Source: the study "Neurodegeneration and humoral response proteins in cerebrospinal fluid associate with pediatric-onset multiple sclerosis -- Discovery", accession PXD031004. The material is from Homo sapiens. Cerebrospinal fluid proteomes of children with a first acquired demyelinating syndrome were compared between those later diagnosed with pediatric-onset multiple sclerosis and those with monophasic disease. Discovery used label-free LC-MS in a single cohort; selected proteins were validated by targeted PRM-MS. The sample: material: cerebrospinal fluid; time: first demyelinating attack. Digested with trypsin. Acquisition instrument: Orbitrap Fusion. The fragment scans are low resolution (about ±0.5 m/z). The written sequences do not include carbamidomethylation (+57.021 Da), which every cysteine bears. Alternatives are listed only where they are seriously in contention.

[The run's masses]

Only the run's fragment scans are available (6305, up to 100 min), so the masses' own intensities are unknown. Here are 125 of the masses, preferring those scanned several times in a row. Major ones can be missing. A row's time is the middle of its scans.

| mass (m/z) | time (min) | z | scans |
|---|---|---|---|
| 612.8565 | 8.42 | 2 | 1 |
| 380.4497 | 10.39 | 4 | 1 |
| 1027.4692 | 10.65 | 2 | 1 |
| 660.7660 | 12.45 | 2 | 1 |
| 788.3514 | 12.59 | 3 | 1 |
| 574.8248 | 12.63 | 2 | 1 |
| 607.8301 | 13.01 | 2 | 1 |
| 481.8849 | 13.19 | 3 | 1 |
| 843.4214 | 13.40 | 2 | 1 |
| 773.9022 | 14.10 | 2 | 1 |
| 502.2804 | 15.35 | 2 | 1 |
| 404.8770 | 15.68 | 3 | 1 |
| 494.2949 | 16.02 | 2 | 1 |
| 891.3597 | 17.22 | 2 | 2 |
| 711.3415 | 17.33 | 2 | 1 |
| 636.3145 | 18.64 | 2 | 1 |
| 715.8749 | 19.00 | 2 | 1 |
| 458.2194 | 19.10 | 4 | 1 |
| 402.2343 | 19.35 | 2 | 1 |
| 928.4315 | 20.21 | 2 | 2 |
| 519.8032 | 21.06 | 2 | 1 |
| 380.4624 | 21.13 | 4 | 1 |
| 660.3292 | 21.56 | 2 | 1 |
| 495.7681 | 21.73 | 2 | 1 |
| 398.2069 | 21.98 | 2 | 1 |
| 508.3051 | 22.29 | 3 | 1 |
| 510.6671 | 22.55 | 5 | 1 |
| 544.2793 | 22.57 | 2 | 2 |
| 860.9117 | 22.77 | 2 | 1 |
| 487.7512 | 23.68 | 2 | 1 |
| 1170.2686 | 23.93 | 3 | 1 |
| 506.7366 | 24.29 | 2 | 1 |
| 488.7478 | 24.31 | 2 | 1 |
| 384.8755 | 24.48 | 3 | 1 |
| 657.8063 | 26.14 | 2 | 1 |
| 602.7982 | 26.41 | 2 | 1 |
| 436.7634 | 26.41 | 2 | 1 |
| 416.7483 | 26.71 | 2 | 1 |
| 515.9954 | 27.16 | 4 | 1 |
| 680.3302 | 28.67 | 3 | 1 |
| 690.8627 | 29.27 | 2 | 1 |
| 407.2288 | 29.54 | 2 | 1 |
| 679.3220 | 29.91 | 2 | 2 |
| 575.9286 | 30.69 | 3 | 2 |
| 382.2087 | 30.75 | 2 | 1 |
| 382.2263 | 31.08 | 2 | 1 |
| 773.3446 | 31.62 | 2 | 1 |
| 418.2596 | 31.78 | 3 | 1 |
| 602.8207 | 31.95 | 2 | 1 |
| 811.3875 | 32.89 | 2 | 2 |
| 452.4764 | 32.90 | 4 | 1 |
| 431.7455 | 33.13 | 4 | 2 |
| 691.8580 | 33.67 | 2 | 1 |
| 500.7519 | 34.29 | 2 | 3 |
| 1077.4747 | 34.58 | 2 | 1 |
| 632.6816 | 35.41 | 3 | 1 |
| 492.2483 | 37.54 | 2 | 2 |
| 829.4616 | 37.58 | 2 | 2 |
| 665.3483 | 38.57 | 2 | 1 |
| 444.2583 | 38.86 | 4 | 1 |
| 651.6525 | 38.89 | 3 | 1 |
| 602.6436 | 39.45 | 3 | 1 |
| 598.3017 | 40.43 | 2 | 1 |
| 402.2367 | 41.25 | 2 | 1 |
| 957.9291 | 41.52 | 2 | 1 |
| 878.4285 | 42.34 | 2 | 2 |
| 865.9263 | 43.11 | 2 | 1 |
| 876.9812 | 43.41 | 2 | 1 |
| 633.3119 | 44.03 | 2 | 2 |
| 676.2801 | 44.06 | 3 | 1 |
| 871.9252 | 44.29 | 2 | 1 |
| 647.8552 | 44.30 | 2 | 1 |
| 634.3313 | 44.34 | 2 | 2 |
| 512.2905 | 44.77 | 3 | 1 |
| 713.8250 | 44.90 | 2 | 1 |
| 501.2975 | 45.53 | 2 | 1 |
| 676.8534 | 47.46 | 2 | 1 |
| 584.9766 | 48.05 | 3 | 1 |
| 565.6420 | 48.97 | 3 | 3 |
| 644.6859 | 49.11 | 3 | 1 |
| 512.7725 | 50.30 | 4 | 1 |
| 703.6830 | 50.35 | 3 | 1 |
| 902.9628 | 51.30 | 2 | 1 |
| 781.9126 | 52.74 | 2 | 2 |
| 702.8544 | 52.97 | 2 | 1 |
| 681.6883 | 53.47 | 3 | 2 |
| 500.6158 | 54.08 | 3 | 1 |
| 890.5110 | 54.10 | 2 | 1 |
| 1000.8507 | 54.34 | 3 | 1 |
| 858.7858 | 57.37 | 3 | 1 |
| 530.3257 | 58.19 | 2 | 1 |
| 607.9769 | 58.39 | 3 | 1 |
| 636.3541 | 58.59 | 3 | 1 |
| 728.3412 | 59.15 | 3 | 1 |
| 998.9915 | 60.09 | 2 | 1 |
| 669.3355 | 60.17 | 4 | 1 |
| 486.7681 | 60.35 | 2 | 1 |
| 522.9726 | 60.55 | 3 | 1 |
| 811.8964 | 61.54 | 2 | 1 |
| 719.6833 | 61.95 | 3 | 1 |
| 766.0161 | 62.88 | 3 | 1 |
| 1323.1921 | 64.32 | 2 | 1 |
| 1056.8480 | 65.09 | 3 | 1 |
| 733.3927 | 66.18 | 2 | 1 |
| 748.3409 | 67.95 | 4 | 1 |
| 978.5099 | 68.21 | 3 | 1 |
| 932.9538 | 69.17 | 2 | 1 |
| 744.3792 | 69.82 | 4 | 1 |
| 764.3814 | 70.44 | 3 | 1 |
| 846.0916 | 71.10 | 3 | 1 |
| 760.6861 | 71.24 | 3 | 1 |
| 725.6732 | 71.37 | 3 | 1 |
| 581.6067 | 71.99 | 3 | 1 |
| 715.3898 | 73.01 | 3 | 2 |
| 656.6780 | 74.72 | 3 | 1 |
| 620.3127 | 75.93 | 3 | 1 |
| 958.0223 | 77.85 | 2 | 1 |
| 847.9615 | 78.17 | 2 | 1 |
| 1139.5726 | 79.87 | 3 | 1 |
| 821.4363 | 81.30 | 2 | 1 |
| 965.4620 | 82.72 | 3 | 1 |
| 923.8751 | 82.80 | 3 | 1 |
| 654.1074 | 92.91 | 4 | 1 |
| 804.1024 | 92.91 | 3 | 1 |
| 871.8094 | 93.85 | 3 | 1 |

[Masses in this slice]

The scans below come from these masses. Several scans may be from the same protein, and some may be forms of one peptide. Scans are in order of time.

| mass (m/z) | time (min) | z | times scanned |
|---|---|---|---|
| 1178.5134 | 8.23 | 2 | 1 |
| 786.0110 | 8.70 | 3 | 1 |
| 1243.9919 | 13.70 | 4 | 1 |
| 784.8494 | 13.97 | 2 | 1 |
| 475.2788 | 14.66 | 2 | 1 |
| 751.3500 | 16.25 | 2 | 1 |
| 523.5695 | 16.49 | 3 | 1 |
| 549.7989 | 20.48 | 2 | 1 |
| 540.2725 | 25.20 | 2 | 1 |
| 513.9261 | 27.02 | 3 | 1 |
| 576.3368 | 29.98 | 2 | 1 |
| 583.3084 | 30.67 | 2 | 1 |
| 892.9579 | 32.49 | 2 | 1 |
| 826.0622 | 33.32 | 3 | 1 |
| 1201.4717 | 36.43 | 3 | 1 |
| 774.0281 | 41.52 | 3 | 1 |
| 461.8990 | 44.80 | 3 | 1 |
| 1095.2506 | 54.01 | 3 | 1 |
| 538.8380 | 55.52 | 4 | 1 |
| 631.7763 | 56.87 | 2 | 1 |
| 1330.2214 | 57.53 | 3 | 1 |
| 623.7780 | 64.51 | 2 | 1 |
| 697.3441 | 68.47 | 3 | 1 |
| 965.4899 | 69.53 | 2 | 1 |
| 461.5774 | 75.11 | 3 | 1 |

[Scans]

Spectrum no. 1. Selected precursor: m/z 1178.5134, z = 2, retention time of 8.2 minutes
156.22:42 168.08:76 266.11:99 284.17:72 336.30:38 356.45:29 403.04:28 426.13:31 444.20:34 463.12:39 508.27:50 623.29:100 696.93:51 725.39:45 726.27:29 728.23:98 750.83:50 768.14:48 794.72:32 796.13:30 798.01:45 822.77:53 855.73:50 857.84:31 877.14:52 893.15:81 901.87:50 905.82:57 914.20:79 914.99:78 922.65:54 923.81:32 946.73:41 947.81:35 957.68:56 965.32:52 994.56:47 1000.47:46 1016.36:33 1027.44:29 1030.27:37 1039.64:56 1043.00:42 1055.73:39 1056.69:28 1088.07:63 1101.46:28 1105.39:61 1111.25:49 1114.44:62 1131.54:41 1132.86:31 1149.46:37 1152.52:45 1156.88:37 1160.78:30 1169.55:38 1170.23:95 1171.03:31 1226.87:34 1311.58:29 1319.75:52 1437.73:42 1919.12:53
Candidate peptides: {"AEAEENEKETAVSTEDDSHHK": "99%"}
Ions assigned: 623.29 (y5), 266.11 (y2-H2O), 728.23 (y13++), 914.20 (y16++), 284.17 (y2), 508.27 (y4), 1043.00 (y18++), 1131.54 (b10), 1169.55 (p-H2O++), 1030.27 (b9), 403.04 (y3-H2O)

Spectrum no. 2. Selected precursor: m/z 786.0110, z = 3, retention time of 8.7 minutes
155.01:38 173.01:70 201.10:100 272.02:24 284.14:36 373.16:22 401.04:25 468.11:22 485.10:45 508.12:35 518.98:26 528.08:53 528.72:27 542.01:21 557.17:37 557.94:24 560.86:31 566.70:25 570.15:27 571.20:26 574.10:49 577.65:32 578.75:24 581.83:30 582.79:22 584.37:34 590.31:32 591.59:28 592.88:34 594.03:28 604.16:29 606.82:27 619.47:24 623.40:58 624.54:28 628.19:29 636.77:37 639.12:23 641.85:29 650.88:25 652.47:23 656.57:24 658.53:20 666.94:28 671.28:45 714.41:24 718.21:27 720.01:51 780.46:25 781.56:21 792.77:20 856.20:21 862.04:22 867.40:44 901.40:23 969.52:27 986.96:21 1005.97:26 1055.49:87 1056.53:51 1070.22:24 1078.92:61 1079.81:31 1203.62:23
The same neutral mass as scan 1, in a different charge state and at about the same time. Shared peaks include scan 1's y2, y4 and y5.
Candidate peptides: {"AEAEENEKETAVSTEDDSHHK": "99%"}
Ions assigned: 201.10 (b2), 1055.49 (y9), 173.01 (a2), 1078.92 (y19++), 623.40 (y5), 1056.53 (y9 isotope), 867.40 (y7), 284.14 (y2), 508.12 (y4), 592.88 (b11-H2O++), 577.65 (y10++), 624.54 (y5 isotope), 969.52 (y17-H2O++), 528.72 (y14+++ or y9++), 401.04 (b4), 566.70 (b10++), 272.02 (b3), 901.40 (b8), 373.16 (a4), 792.77 (y14++)

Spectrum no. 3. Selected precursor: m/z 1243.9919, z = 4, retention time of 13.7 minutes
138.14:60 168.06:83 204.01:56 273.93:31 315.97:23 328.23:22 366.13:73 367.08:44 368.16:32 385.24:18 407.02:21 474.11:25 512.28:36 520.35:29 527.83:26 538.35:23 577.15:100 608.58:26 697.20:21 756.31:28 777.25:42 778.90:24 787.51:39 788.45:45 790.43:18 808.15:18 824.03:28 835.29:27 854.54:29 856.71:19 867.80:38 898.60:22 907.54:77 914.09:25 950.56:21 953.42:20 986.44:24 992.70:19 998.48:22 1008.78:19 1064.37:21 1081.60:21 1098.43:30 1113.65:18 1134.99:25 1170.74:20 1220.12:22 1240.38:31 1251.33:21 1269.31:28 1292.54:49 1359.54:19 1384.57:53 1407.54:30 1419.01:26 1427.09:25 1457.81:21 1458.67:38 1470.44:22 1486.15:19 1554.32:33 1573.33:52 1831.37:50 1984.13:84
Candidate peptides: unknown

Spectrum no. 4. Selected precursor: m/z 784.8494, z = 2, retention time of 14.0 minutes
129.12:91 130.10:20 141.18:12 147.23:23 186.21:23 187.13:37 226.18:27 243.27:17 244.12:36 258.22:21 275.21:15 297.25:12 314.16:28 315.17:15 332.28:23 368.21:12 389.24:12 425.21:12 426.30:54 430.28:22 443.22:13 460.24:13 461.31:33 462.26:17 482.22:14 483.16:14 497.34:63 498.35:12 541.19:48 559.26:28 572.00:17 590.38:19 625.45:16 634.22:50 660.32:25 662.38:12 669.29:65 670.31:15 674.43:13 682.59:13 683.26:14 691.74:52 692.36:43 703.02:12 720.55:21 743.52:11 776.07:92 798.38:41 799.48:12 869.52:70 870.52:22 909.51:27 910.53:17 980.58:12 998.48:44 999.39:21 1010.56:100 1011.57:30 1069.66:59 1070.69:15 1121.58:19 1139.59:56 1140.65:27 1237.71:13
Candidate peptides: {"GEAGGQAEAEGDAPGPR": "99%"}
Ions assigned: 776.07 (p-H2O++), 869.52 (y9), 669.29 (y7), 497.34 (y5), 1069.66 (y11), 426.30 (y4), 691.74 (y15++), 998.48 (y10), 798.38 (y8), 187.13 (b2), 870.52 (y9 isotope), 999.39 (y10 isotope), 258.22 (b3), 670.31 (y7 isotope), 315.17 (b4), 1070.69 (y11 isotope), 482.22 (b6-H2O), 498.35 (y5 isotope), 297.25 (b4-H2O), 799.48 (y8 isotope)

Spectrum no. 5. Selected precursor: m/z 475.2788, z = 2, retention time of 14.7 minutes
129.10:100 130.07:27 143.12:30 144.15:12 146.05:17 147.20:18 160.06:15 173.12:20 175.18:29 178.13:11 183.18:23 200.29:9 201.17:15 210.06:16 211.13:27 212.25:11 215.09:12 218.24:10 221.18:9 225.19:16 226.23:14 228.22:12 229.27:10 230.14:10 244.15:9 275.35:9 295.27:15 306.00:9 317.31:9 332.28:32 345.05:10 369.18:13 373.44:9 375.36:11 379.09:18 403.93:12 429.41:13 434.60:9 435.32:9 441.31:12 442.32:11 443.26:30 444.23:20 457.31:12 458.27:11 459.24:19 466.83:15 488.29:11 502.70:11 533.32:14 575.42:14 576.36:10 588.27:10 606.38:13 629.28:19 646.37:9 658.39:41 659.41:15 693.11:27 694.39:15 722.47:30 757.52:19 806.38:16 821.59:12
Candidate peptides: {"KVM[+15.9949]SISIR": "99%"}
Ions assigned: 722.47 (y6), 175.18 (y1), 211.13 (b2-NH3), 757.52 (b7-H2O), 210.06 (b2-H2O), 575.42 (y5 or b5), 228.22 (b2), 821.59 (y7), 375.36 (y3 or b3), 488.29 (y4), 200.29 (a2)

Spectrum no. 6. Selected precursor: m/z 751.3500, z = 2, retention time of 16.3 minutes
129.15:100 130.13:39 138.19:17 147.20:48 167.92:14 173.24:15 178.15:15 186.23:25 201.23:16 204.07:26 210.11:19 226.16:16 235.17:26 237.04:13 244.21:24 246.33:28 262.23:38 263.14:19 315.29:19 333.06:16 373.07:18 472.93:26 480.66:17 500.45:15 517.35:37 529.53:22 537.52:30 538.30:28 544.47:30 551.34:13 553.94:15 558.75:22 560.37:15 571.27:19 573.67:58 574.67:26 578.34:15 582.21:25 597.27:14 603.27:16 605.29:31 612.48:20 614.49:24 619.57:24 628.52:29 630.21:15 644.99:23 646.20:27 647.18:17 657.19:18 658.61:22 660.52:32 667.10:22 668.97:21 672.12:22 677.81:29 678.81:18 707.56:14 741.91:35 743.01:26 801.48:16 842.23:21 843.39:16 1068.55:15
Candidate peptides: {"M[+15.9949]ETLNGPAGGGAPDAK": "55%", "other": "45%"}
Ions assigned: 129.15 (y1-H2O), 147.20 (y1), 741.91 (p-H2O++), 605.29 (b5), 677.81 (y15++), 315.29 (y3-H2O), 333.06 (y3), 201.23 (y2-NH3), 597.27 (y7-H2O)

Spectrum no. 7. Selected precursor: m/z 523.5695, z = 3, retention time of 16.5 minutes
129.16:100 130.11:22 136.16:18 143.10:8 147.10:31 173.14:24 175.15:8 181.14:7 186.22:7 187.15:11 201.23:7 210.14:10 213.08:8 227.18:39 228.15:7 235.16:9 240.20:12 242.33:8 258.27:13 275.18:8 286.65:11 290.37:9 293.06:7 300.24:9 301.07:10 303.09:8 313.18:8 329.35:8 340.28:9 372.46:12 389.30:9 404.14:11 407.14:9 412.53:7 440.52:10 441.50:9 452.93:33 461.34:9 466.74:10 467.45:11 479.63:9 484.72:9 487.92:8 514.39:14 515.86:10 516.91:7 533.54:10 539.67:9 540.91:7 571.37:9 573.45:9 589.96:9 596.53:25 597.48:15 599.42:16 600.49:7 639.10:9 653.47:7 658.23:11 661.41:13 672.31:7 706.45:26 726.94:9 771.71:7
Candidate peptides: {"GEAGGQAEAEGDAPGPR": "90%"}
Ions assigned: 599.42 (y12++), 258.27 (b3), 240.20 (b3-H2O), 372.46 (b5), 187.15 (b2), 571.37 (b7), 329.35 (y3), 175.15 (y1)

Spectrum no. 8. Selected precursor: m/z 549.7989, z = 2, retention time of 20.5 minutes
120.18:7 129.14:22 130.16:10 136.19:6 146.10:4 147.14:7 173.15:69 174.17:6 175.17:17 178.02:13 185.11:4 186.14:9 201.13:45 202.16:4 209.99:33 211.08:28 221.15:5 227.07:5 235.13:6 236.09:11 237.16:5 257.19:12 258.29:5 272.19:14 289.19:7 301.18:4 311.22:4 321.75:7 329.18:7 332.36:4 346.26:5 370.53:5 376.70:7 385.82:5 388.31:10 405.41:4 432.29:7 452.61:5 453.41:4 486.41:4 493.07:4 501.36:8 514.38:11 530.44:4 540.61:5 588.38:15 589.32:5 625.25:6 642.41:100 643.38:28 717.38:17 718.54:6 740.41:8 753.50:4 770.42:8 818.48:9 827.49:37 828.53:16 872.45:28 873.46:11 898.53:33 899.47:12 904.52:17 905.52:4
Candidate peptides: {"LSAGSVDHKGK": "99%"}
Ions assigned: 173.15 (a2), 201.13 (b2), 827.49 (y8), 898.53 (y9), 129.14 (y1-H2O), 828.53 (y8 isotope), 272.19 (b3), 899.47 (y9 isotope), 388.31 (a5), 186.14 (y2-H2O), 770.42 (y7), 329.18 (b4), 147.14 (y1), 385.82 (y7++), 301.18 (a4), 332.36 (y3), 311.22 (b4-H2O), 753.50 (y7-NH3)

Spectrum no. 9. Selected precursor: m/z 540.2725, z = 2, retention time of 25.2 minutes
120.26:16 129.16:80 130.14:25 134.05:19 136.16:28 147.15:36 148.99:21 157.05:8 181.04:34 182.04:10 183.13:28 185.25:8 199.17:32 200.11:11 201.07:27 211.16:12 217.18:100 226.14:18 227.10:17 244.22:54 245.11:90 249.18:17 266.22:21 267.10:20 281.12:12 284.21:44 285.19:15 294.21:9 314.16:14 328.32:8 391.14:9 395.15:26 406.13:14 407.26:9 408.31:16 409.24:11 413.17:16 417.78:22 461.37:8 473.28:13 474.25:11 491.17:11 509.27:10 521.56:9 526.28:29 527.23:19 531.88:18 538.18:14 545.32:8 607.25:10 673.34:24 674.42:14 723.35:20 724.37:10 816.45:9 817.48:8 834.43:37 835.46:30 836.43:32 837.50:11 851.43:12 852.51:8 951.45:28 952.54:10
Candidate peptides: {"ENYQSTLPK": "98%"}
Ions assigned: 129.16 (y1-H2O), 244.22 (y2), 147.15 (y1), 836.43 (y7 or b7), 136.16 (imm Y), 673.34 (y6), 723.35 (b6), 226.14 (b2-H2O), 724.37 (b6 isotope), 545.32 (y5)

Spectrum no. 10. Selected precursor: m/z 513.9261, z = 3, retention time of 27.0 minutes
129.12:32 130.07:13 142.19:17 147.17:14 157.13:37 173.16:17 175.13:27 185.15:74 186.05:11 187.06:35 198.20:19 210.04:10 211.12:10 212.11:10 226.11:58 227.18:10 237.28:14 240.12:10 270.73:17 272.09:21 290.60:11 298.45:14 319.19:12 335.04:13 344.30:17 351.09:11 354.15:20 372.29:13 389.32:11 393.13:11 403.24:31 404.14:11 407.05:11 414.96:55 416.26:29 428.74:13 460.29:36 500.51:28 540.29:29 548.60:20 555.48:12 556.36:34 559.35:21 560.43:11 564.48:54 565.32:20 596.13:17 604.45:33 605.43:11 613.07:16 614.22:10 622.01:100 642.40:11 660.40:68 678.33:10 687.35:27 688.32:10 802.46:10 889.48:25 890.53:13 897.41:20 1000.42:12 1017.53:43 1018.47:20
Candidate peptides: {"LAIPQQSDFHNNR": "99%"}
Ions assigned: 622.01 (y10++), 185.15 (b2), 414.96 (y10+++), 1017.53 (y8), 157.13 (a2 or y1-H2O), 403.24 (y3), 540.29 (y4), 687.35 (y5), 175.13 (y1), 889.48 (y7), 1018.47 (y8 isotope), 270.73 (y4++), 344.30 (y5++), 890.53 (y7 isotope), 1000.42 (y8-NH3 or b9), 404.14 (y3 isotope), 678.33 (y11++), 688.32 (y5 isotope), 802.46 (y6)

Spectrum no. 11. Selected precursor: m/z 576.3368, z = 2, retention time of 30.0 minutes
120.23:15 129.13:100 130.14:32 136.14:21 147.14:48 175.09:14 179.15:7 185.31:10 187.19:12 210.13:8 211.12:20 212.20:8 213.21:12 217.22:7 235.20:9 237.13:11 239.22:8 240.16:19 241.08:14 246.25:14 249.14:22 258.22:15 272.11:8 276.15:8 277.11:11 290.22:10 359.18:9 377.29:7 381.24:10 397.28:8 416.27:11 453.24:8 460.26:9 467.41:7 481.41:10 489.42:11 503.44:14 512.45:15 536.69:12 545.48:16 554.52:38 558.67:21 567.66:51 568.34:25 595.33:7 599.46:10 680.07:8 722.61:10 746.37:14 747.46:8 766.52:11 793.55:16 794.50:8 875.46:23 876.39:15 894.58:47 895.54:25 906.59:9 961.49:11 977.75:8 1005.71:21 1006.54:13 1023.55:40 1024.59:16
Candidate peptides: no reliable match

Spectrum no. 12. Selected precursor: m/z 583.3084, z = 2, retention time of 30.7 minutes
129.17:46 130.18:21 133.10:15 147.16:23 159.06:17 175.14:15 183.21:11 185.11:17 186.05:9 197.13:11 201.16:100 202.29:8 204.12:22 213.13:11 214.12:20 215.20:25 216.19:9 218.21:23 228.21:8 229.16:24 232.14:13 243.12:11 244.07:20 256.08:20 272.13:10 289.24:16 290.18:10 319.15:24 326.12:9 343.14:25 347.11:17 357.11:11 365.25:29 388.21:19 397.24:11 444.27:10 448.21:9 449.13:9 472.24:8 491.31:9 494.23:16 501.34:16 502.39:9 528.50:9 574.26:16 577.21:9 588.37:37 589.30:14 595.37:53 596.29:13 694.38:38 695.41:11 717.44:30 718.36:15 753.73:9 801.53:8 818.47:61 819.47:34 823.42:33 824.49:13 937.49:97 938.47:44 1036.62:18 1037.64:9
Candidate peptides: {"MPKFSMPSLK": "90%"}
Ions assigned: 201.16 (a2), 937.49 (y8), 129.17 (y1-H2O), 938.47 (y8 isotope), 229.16 (b2), 147.16 (y1), 347.11 (y3), 357.11 (b3), 243.12 (y2-NH3), 444.27 (y4)

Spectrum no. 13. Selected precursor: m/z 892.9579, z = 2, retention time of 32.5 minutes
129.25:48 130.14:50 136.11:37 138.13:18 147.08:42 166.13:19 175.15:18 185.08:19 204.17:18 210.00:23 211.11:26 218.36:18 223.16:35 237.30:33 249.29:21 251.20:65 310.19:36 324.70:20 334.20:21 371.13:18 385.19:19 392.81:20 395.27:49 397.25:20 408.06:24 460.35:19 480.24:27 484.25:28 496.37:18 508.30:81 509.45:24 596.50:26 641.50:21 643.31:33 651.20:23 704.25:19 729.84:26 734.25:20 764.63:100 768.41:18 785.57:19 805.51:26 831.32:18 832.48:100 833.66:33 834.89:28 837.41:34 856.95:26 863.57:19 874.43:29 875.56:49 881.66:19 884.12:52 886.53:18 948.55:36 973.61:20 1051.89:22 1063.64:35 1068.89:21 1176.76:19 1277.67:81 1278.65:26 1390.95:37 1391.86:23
Candidate peptides: {"KEHITLDTLSYSSYK": "99%"}
Ions assigned: 764.63 (y13++), 508.30 (b4), 1277.67 (y11), 884.12 (p-H2O++), 395.27 (b3), 129.25 (y1-H2O), 147.08 (y1), 1390.95 (y12), 136.11 (imm Y), 948.55 (y8), 310.19 (y2), 1063.64 (y9), 837.41 (b7), 484.25 (y4), 480.24 (a4), 1278.65 (y11 isotope), 509.45 (b4 isotope), 1391.86 (y12 isotope), 734.25 (y6), 397.25 (y3), 1176.76 (y10), 704.25 (b6-H2O)

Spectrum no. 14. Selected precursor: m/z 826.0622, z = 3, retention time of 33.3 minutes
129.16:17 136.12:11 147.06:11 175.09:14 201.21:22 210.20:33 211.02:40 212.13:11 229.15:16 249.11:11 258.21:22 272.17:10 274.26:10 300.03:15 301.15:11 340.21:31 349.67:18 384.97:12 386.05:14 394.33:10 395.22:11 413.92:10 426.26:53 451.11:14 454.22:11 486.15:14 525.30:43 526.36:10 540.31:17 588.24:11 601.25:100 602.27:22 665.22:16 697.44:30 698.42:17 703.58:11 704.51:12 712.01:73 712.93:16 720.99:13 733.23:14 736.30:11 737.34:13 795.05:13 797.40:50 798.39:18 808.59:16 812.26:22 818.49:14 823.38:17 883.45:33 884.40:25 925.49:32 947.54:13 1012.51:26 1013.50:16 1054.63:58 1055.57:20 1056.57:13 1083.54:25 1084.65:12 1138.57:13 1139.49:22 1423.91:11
Candidate peptides: {"RESLDPVQEPGGQAEADGDVPGPR": "99%"}
Ions assigned: 601.25 (b5), 712.01 (y15++), 1054.63 (b9), 426.26 (y4), 797.40 (b7 or b15++), 525.30 (y5), 883.45 (y9), 925.49 (b8), 697.44 (y7 or b13++), 1012.51 (y10), 1083.54 (y11), 812.26 (y8), 258.21 (a2), 602.27 (b5 isotope), 1055.57 (b9 isotope), 349.67 (b6++ or y7++), 129.16 (a1), 1013.50 (y10 isotope), 733.23 (b14++), 486.15 (b4), 175.09 (y1), 1084.65 (y11 isotope), 526.36 (y5 isotope), 272.17 (y2)

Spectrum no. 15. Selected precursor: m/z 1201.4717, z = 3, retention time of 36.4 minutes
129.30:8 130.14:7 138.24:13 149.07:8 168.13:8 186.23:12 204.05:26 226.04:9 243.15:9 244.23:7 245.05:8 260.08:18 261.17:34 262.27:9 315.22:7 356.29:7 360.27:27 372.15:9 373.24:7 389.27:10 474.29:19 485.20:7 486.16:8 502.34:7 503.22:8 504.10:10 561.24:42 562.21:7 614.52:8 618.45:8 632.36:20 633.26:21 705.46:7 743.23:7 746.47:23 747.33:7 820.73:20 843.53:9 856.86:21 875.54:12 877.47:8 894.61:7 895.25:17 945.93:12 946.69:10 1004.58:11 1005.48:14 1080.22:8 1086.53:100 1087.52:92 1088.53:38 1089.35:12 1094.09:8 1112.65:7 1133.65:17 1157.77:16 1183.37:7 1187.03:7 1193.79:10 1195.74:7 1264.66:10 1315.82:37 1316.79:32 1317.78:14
Candidate peptides: {"MQEDEFDQGNQEQEDNSNAEMEEENASNVNK": "99%"}
Ions assigned: 561.24 (y5), 261.17 (y2), 360.27 (y3), 746.47 (y7), 633.26 (b5), 632.36 (y6), 474.29 (y4), 260.08 (b2), 895.25 (b7), 1133.65 (y10), 1005.48 (b8-H2O), 875.54 (y8), 1004.58 (y9), 504.10 (b4), 389.27 (b3), 1264.66 (y11), 372.15 (b3-NH3), 243.15 (y2-H2O or b2-NH3), 486.16 (b4-H2O), 877.47 (b7-H2O), 1080.22 (b9), 614.52 (y6-H2O), 747.33 (y7 isotope), 562.21 (y5 isotope), 1195.74 (p-H2O+++)

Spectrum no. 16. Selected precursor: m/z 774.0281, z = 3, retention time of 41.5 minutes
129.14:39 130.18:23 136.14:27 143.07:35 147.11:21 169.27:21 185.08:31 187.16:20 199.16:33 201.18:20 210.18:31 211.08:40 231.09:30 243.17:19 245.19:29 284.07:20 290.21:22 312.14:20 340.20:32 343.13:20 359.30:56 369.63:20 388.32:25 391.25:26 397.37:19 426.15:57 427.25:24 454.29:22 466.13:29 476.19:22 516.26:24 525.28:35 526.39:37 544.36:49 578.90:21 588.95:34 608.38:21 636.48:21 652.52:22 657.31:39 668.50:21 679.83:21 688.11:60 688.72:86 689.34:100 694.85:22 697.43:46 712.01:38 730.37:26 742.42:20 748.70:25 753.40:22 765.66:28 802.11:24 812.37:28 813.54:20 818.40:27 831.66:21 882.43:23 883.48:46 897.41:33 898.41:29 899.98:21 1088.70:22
Relative to scan 14, the neutral mass is about 156.10 Da lighter. Shared peaks include scan 14's y4, y5, y8, y9 and y15++.
Candidate peptides: {"ESLDPVQEPGGQAEADGDVPGPR": "90%"}
Ions assigned: 426.15 (y4), 883.48 (y9), 697.43 (y7), 712.01 (y15++), 525.28 (y5), 199.16 (b2-H2O), 812.37 (y8), 312.14 (b3-H2O or y3-NH3)

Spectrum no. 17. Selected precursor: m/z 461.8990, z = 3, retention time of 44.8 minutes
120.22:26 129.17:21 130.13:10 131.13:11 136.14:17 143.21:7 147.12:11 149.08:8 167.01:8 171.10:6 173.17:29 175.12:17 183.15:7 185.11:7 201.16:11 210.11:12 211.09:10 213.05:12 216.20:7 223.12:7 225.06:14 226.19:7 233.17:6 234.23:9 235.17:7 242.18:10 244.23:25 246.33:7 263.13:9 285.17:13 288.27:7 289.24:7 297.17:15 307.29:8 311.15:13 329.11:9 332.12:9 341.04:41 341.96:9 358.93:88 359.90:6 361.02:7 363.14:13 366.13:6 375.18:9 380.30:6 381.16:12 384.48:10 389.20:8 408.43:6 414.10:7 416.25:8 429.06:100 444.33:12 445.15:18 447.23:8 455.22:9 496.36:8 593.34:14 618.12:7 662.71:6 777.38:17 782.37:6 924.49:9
Candidate peptides: {"NRTGSTSSSSSGKK": "90%", "LQSLFDSPDFSK": "5%"}
Different peptides fit this precursor.
Ions assigned for the first candidate: 429.06 (b4), 341.04 (y7++), 136.14 (b2++), 297.17 (y6++), 593.34 (y6), 210.11 (y4++), 147.12 (y1), 384.48 (y8++), 332.12 (y3)

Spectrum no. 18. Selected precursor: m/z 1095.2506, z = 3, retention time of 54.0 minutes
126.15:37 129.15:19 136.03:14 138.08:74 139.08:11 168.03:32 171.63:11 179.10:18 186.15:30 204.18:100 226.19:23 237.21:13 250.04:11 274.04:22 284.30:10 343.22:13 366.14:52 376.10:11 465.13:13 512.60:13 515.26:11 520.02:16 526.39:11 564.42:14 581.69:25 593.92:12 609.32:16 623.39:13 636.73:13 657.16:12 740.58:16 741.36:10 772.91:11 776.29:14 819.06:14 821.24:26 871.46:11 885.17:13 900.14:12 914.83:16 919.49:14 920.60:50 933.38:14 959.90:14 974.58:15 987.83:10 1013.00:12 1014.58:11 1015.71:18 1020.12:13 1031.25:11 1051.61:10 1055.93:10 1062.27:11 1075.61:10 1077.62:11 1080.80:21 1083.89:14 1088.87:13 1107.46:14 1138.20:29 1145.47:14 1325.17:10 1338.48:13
Candidate peptides: {"SLSALHGAGGSAGPPALPGAPAASAHPLPPGPLFSR": "60%", "other": "40%"}
Ions assigned: 920.60 (y19++), 1138.20 (y24++), 1080.80 (y10), 609.32 (b6), 919.49 (b22++), 1145.47 (b14-H2O), 1338.48 (y30++), 1013.00 (y21++)

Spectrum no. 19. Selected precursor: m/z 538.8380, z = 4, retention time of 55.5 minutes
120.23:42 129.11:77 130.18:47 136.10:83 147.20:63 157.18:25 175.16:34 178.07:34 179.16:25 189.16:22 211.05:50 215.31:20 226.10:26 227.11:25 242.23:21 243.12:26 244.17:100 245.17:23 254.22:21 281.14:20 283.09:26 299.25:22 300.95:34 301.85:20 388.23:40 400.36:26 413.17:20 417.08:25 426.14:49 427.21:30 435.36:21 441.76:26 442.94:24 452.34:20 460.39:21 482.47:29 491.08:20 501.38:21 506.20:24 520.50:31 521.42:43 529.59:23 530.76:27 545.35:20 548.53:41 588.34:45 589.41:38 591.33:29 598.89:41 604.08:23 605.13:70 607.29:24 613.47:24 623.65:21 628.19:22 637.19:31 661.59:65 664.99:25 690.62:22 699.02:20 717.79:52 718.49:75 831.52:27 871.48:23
Candidate peptides: {"RLGVYELLLKVRPQQLVK": "99%"}
Ions assigned: 136.10 (imm Y), 129.11 (a1 or y1-H2O), 718.49 (b6), 605.13 (y10++), 661.59 (y11++), 147.20 (y1), 598.89 (b15+++), 548.53 (y9++), 831.52 (b7), 529.59 (b9++), 299.25 (a3), 242.23 (a2)

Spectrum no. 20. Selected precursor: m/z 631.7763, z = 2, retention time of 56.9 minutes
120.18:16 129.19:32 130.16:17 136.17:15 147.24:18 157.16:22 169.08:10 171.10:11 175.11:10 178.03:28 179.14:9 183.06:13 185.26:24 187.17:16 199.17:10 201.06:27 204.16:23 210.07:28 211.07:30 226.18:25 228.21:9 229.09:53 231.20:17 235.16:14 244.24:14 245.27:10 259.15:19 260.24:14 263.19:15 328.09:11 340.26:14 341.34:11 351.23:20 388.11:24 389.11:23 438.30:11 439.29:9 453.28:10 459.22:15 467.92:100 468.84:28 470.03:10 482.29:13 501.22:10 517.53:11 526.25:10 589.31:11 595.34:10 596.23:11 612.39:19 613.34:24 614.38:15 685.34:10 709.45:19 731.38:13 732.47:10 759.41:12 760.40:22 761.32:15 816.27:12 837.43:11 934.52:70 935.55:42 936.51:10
Candidate peptides: {"IAFDMFM[+15.9949]EDK": "80%", "IAFDM[+15.9949]FMEDK": "10%"}
The peaks do not settle the modification site.
Ions assigned for the first candidate: 129.19 (y1-H2O), 185.26 (b2), 157.16 (a2), 147.24 (y1), 120.18 (imm F), 816.27 (y6), 685.34 (y5)

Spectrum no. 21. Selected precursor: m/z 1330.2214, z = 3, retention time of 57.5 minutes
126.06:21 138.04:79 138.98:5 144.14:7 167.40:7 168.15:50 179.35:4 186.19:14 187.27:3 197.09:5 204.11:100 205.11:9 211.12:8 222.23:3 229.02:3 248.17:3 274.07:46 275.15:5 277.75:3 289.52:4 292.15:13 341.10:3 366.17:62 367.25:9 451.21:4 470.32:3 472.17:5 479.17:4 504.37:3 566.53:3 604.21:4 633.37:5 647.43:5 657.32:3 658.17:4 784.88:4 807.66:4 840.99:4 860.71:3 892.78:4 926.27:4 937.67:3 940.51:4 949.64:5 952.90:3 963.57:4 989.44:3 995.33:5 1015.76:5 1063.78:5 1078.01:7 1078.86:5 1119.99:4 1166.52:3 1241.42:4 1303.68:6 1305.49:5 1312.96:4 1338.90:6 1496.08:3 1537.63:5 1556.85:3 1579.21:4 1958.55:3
Candidate peptides: {"NCVDENECATGFHRCGPNSVCINLPGSYRCECR": "60%", "other": "40%"}
Ions assigned: 138.04 (b2++), 168.15 (y2++), 1166.52 (y9-H2O)

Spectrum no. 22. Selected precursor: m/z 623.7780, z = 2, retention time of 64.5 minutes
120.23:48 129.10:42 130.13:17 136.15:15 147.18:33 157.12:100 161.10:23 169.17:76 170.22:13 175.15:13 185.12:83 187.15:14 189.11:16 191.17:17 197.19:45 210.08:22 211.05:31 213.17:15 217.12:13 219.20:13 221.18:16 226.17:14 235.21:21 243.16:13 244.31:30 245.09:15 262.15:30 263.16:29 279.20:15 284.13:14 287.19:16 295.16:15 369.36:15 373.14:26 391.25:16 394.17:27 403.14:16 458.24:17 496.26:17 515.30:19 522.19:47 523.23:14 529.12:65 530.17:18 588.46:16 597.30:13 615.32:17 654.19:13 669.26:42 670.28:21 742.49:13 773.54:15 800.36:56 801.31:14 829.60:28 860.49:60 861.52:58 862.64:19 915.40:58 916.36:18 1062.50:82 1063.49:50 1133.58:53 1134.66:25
Candidate peptides: {"IAFDMFMEDK": "99%"}
Ions assigned: 157.12 (a2), 185.12 (b2), 1062.50 (y8), 915.40 (y7), 800.36 (y6), 1133.58 (y9), 1063.49 (y8 isotope), 120.23 (imm F), 522.19 (y4), 669.26 (y5), 129.10 (y1-H2O), 147.18 (y1), 262.15 (y2), 1134.66 (y9 isotope), 670.28 (y5 isotope), 916.36 (y7 isotope), 458.24 (y7++), 391.25 (y3), 523.23 (y4 isotope), 801.31 (y6 isotope)

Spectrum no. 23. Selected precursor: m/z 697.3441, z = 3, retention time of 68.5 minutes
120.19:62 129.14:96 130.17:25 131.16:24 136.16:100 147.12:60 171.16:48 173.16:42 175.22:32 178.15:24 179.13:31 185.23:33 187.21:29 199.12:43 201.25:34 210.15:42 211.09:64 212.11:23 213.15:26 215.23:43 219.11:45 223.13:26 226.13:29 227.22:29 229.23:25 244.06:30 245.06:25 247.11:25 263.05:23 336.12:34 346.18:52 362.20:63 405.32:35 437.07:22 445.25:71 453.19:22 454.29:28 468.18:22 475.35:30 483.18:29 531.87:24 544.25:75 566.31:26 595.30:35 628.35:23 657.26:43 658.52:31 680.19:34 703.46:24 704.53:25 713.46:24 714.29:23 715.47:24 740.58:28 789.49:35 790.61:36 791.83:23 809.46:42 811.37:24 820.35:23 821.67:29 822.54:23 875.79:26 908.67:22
Candidate peptides: {"AGPPGPTDDFSVEYLVVGNR": "90%"}
Ions assigned: 136.16 (imm Y), 129.14 (b2), 544.25 (y5), 445.25 (y4), 120.19 (imm F), 346.18 (y3), 657.26 (y6), 175.22 (y1), 226.13 (b3), 223.13 (y4++), 820.35 (y7)

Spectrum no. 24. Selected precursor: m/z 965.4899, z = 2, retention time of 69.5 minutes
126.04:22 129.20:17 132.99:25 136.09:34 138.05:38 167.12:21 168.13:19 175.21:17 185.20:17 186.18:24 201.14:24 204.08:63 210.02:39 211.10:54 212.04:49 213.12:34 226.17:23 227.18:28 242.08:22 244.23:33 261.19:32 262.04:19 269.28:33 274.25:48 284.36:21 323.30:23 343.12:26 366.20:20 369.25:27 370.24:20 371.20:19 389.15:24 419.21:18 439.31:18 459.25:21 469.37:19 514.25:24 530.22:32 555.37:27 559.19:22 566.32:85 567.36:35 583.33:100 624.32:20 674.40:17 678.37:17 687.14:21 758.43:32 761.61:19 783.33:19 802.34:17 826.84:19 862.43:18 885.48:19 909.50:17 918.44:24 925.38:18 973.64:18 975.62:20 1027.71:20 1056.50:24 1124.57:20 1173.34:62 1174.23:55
Candidate peptides: {"EMQVASDLFVGGIPPDVR": "98%"}
Ions assigned: 583.33 (y5), 274.25 (y2), 261.19 (b2), 1056.50 (y10), 389.15 (b3 or y3), 559.19 (b5), 469.37 (y4-NH3), 909.50 (y9), 678.37 (y6-H2O), 175.21 (y1)

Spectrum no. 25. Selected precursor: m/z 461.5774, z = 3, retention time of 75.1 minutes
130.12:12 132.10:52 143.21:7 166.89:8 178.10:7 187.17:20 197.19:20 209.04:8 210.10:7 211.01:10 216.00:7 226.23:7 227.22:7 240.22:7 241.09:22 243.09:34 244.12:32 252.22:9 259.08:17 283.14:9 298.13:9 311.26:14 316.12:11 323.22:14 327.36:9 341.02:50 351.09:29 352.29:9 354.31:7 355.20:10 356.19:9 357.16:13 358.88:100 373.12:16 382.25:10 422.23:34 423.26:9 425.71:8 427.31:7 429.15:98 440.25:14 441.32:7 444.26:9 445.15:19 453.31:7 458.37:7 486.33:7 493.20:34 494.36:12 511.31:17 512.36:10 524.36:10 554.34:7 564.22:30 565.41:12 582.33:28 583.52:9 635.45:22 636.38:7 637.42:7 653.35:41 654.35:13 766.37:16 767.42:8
Candidate peptides: {"EPAAAAAALLGGEEI": "99%"}
Ions assigned: 132.10 (y1), 653.35 (b8), 493.20 (b6-H2O), 422.23 (b5-H2O), 582.33 (b7), 511.31 (b6), 766.37 (b9), 440.25 (b5), 654.35 (b8 isotope), 494.36 (b6-H2O isotope), 423.26 (b5-H2O isotope), 583.52 (b7 isotope), 298.13 (b3), 327.36 (b8++), 209.04 (b2-H2O), 767.42 (b9 isotope), 486.33 (y5-H2O), 227.22 (b2)

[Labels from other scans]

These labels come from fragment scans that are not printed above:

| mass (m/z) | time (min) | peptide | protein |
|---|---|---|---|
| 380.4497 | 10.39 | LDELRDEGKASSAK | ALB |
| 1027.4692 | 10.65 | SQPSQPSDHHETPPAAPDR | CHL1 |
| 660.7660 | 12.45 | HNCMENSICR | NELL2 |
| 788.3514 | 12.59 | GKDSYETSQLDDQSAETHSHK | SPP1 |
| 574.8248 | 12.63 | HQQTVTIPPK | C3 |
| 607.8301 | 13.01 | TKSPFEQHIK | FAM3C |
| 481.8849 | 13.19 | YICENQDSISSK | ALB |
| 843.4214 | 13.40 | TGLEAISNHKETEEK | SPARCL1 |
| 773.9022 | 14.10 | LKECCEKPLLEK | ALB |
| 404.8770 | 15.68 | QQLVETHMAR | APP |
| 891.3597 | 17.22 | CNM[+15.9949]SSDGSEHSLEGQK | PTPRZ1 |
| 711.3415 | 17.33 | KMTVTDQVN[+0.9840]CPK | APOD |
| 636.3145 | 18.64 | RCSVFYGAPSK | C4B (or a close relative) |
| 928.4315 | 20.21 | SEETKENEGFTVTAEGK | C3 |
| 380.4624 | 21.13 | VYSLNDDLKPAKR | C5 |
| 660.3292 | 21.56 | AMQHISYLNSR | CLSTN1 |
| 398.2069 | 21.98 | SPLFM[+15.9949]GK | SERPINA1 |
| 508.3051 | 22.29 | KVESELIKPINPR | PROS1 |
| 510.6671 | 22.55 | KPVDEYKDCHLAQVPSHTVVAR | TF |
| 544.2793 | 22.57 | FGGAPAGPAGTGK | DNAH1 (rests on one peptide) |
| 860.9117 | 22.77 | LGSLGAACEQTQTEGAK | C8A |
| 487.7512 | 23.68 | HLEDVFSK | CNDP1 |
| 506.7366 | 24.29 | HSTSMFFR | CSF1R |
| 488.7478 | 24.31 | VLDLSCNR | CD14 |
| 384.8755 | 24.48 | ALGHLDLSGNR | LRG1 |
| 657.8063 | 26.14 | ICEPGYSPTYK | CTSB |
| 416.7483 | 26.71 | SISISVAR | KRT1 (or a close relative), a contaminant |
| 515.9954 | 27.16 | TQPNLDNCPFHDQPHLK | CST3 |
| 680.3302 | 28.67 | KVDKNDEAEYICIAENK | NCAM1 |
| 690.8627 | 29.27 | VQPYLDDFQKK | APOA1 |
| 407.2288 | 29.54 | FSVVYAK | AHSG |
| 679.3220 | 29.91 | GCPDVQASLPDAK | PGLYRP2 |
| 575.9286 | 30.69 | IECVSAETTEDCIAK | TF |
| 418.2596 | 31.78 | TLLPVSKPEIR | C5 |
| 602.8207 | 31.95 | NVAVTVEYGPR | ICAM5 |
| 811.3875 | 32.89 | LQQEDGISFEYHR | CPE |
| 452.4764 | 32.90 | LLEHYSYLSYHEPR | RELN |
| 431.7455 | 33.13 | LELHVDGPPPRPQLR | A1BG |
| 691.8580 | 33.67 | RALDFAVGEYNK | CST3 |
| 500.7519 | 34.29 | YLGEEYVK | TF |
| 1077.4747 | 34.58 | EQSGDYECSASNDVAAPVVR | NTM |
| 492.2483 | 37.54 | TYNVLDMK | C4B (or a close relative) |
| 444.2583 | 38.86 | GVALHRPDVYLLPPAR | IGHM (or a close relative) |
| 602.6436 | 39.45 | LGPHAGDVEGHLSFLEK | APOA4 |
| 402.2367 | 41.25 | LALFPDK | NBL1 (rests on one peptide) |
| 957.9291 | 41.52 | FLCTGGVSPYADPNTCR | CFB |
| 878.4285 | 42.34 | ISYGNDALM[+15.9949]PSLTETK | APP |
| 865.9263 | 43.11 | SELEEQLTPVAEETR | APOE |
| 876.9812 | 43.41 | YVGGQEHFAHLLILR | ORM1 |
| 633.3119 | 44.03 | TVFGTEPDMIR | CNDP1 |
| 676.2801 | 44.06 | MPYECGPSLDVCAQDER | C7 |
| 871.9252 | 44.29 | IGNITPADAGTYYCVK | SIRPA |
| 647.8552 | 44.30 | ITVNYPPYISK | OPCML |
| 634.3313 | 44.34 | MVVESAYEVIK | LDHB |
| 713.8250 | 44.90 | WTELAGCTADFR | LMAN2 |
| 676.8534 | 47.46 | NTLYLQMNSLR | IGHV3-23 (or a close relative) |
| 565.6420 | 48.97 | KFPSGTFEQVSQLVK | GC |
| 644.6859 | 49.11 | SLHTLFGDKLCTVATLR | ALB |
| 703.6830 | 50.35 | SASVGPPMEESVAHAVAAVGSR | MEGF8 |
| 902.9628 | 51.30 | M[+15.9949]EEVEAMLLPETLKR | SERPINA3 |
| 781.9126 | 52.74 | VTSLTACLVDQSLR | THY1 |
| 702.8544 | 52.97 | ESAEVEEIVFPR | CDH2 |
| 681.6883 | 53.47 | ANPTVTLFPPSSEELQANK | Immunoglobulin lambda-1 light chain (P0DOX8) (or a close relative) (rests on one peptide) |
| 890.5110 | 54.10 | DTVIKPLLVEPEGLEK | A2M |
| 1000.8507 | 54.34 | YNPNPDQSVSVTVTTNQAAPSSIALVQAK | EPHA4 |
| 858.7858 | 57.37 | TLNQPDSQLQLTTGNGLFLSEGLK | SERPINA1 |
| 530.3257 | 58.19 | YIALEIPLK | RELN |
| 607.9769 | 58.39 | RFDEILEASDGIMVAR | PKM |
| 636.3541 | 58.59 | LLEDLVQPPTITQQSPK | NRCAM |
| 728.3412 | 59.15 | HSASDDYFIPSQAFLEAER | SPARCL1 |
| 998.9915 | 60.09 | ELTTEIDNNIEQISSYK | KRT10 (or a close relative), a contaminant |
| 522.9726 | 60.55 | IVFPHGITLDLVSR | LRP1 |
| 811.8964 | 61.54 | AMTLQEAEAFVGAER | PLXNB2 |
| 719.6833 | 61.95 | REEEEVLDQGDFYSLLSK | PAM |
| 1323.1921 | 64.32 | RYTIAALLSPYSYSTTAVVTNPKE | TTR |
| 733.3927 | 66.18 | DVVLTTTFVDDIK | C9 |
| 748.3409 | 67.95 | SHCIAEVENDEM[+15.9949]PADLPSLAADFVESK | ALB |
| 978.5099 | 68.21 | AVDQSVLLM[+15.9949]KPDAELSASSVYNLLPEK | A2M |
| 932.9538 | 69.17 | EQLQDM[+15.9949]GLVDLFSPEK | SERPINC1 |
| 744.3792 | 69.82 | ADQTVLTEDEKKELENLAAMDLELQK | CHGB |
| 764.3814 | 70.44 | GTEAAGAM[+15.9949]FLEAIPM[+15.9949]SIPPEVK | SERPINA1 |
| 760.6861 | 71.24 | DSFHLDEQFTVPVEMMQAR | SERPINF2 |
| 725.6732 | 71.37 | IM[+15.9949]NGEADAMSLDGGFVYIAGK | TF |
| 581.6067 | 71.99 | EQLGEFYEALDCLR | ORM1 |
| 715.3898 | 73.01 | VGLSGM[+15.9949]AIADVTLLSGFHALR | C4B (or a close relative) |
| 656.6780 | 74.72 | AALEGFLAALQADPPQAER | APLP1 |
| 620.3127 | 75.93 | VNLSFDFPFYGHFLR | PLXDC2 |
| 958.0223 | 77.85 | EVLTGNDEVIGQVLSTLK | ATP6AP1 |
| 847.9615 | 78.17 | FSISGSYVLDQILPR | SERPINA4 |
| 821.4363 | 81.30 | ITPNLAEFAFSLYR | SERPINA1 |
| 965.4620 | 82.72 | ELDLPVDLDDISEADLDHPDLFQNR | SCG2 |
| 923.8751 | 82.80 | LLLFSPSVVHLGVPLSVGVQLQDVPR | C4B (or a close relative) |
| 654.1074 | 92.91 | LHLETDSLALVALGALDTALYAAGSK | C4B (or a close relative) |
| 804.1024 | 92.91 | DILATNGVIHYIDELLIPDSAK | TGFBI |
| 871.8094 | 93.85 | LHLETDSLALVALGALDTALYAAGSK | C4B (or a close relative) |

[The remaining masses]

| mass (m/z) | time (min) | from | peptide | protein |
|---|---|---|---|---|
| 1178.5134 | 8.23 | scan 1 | AEAEENEKETAVSTEDDSHHK | SPARCL1 |
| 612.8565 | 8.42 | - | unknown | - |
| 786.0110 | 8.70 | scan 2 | AEAEENEKETAVSTEDDSHHK | SPARCL1 |
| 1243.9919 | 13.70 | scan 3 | unknown | - |
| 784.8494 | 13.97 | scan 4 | GEAGGQAEAEGDAPGPR | CGREF1 |
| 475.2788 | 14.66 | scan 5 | KVM[+15.9949]SISIR | CSF1R |
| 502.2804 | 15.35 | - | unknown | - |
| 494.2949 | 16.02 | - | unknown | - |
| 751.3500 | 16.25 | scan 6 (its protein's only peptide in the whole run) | M[+15.9949]ETLNGPAGGGAPDAK (uncertain) | MTCL1, if the peptide is right (rests on one peptide) |
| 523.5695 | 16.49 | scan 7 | GEAGGQAEAEGDAPGPR | CGREF1 |
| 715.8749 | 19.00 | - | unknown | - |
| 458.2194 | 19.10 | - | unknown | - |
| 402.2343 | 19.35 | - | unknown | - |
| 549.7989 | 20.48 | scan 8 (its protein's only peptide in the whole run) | LSAGSVDHKGK | OSTN (rests on one peptide) |
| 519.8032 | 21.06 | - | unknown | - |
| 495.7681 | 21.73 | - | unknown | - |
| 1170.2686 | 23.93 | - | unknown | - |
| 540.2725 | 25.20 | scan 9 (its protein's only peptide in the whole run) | ENYQSTLPK | NTF3 (rests on one peptide) |
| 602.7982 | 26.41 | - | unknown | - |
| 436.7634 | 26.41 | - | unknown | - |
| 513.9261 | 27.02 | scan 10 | LAIPQQSDFHNNR | CSF1R |
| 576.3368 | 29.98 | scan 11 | unknown | - |
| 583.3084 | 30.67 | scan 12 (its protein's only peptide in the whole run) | MPKFSMPSLK | AHNAK (rests on one peptide) |
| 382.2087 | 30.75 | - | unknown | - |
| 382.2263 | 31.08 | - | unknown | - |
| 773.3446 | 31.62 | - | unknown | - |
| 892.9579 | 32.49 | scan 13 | KEHITLDTLSYSSYK | RELN |
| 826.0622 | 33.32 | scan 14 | RESLDPVQEPGGQAEADGDVPGPR | CGREF1 |
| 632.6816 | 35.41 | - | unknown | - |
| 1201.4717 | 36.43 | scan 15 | MQEDEFDQGNQEQEDNSNAEMEEENASNVNK | SPARCL1 |
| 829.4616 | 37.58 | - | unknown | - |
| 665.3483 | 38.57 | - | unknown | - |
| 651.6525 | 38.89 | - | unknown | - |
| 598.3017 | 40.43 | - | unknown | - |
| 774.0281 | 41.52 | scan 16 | ESLDPVQEPGGQAEADGDVPGPR | CGREF1 |
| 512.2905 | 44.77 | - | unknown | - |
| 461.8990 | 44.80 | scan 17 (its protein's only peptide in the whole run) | NRTGSTSSSSSGKK | EML1 (rests on one peptide) |
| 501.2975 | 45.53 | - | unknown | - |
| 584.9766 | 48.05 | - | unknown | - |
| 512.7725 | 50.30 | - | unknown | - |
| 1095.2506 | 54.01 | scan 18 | SLSALHGAGGSAGPPALPGAPAASAHPLPPGPLFSR (uncertain) | NPTXR, if the peptide is right |
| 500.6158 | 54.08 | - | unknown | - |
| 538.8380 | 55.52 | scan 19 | RLGVYELLLKVRPQQLVK | ITIH4 |
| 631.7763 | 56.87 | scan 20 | IAFDMFM[+15.9949]EDK (site uncertain) | RELN |
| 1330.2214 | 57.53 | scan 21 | NCVDENECATGFHRCGPNSVCINLPGSYRCECR (uncertain) | NID2, if the peptide is right |
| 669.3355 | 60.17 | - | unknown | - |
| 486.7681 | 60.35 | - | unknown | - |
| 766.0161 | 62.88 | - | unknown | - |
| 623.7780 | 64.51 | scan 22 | IAFDMFMEDK | RELN |
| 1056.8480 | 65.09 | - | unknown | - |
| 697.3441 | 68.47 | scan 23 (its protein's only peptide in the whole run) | AGPPGPTDDFSVEYLVVGNR | ADGRB1 (rests on one peptide) |
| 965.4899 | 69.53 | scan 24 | EMQVASDLFVGGIPPDVR | NRXN2 |
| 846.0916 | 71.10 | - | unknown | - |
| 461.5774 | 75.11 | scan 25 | EPAAAAAALLGGEEI | DKK3 |
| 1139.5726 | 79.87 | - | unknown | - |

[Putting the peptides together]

- Scans 1, 2 and 15: 2 peptides of SPARC-like protein 1 (SPARCL1, Q14515). These scans cover residues 47-67 and 256-286 of its 664 residues.
- Scans 4, 7, 14 and 16: 3 peptides of Cell growth regulator with EF hand domain protein 1 (CGREF1, Q99674). These scans cover residues 199-222 and 240-256 of its 318 residues.
- Scans 5 and 10: 2 peptides of Macrophage colony-stimulating factor 1 receptor (CSF1R, P07333). These scans cover residues 185-192 and 244-256 of its 972 residues.
- Scans 13, 20 and 22: 2 peptides of Reelin (RELN, P78509). These scans cover residues 504-518 and 2695-2704 of its 3460 residues.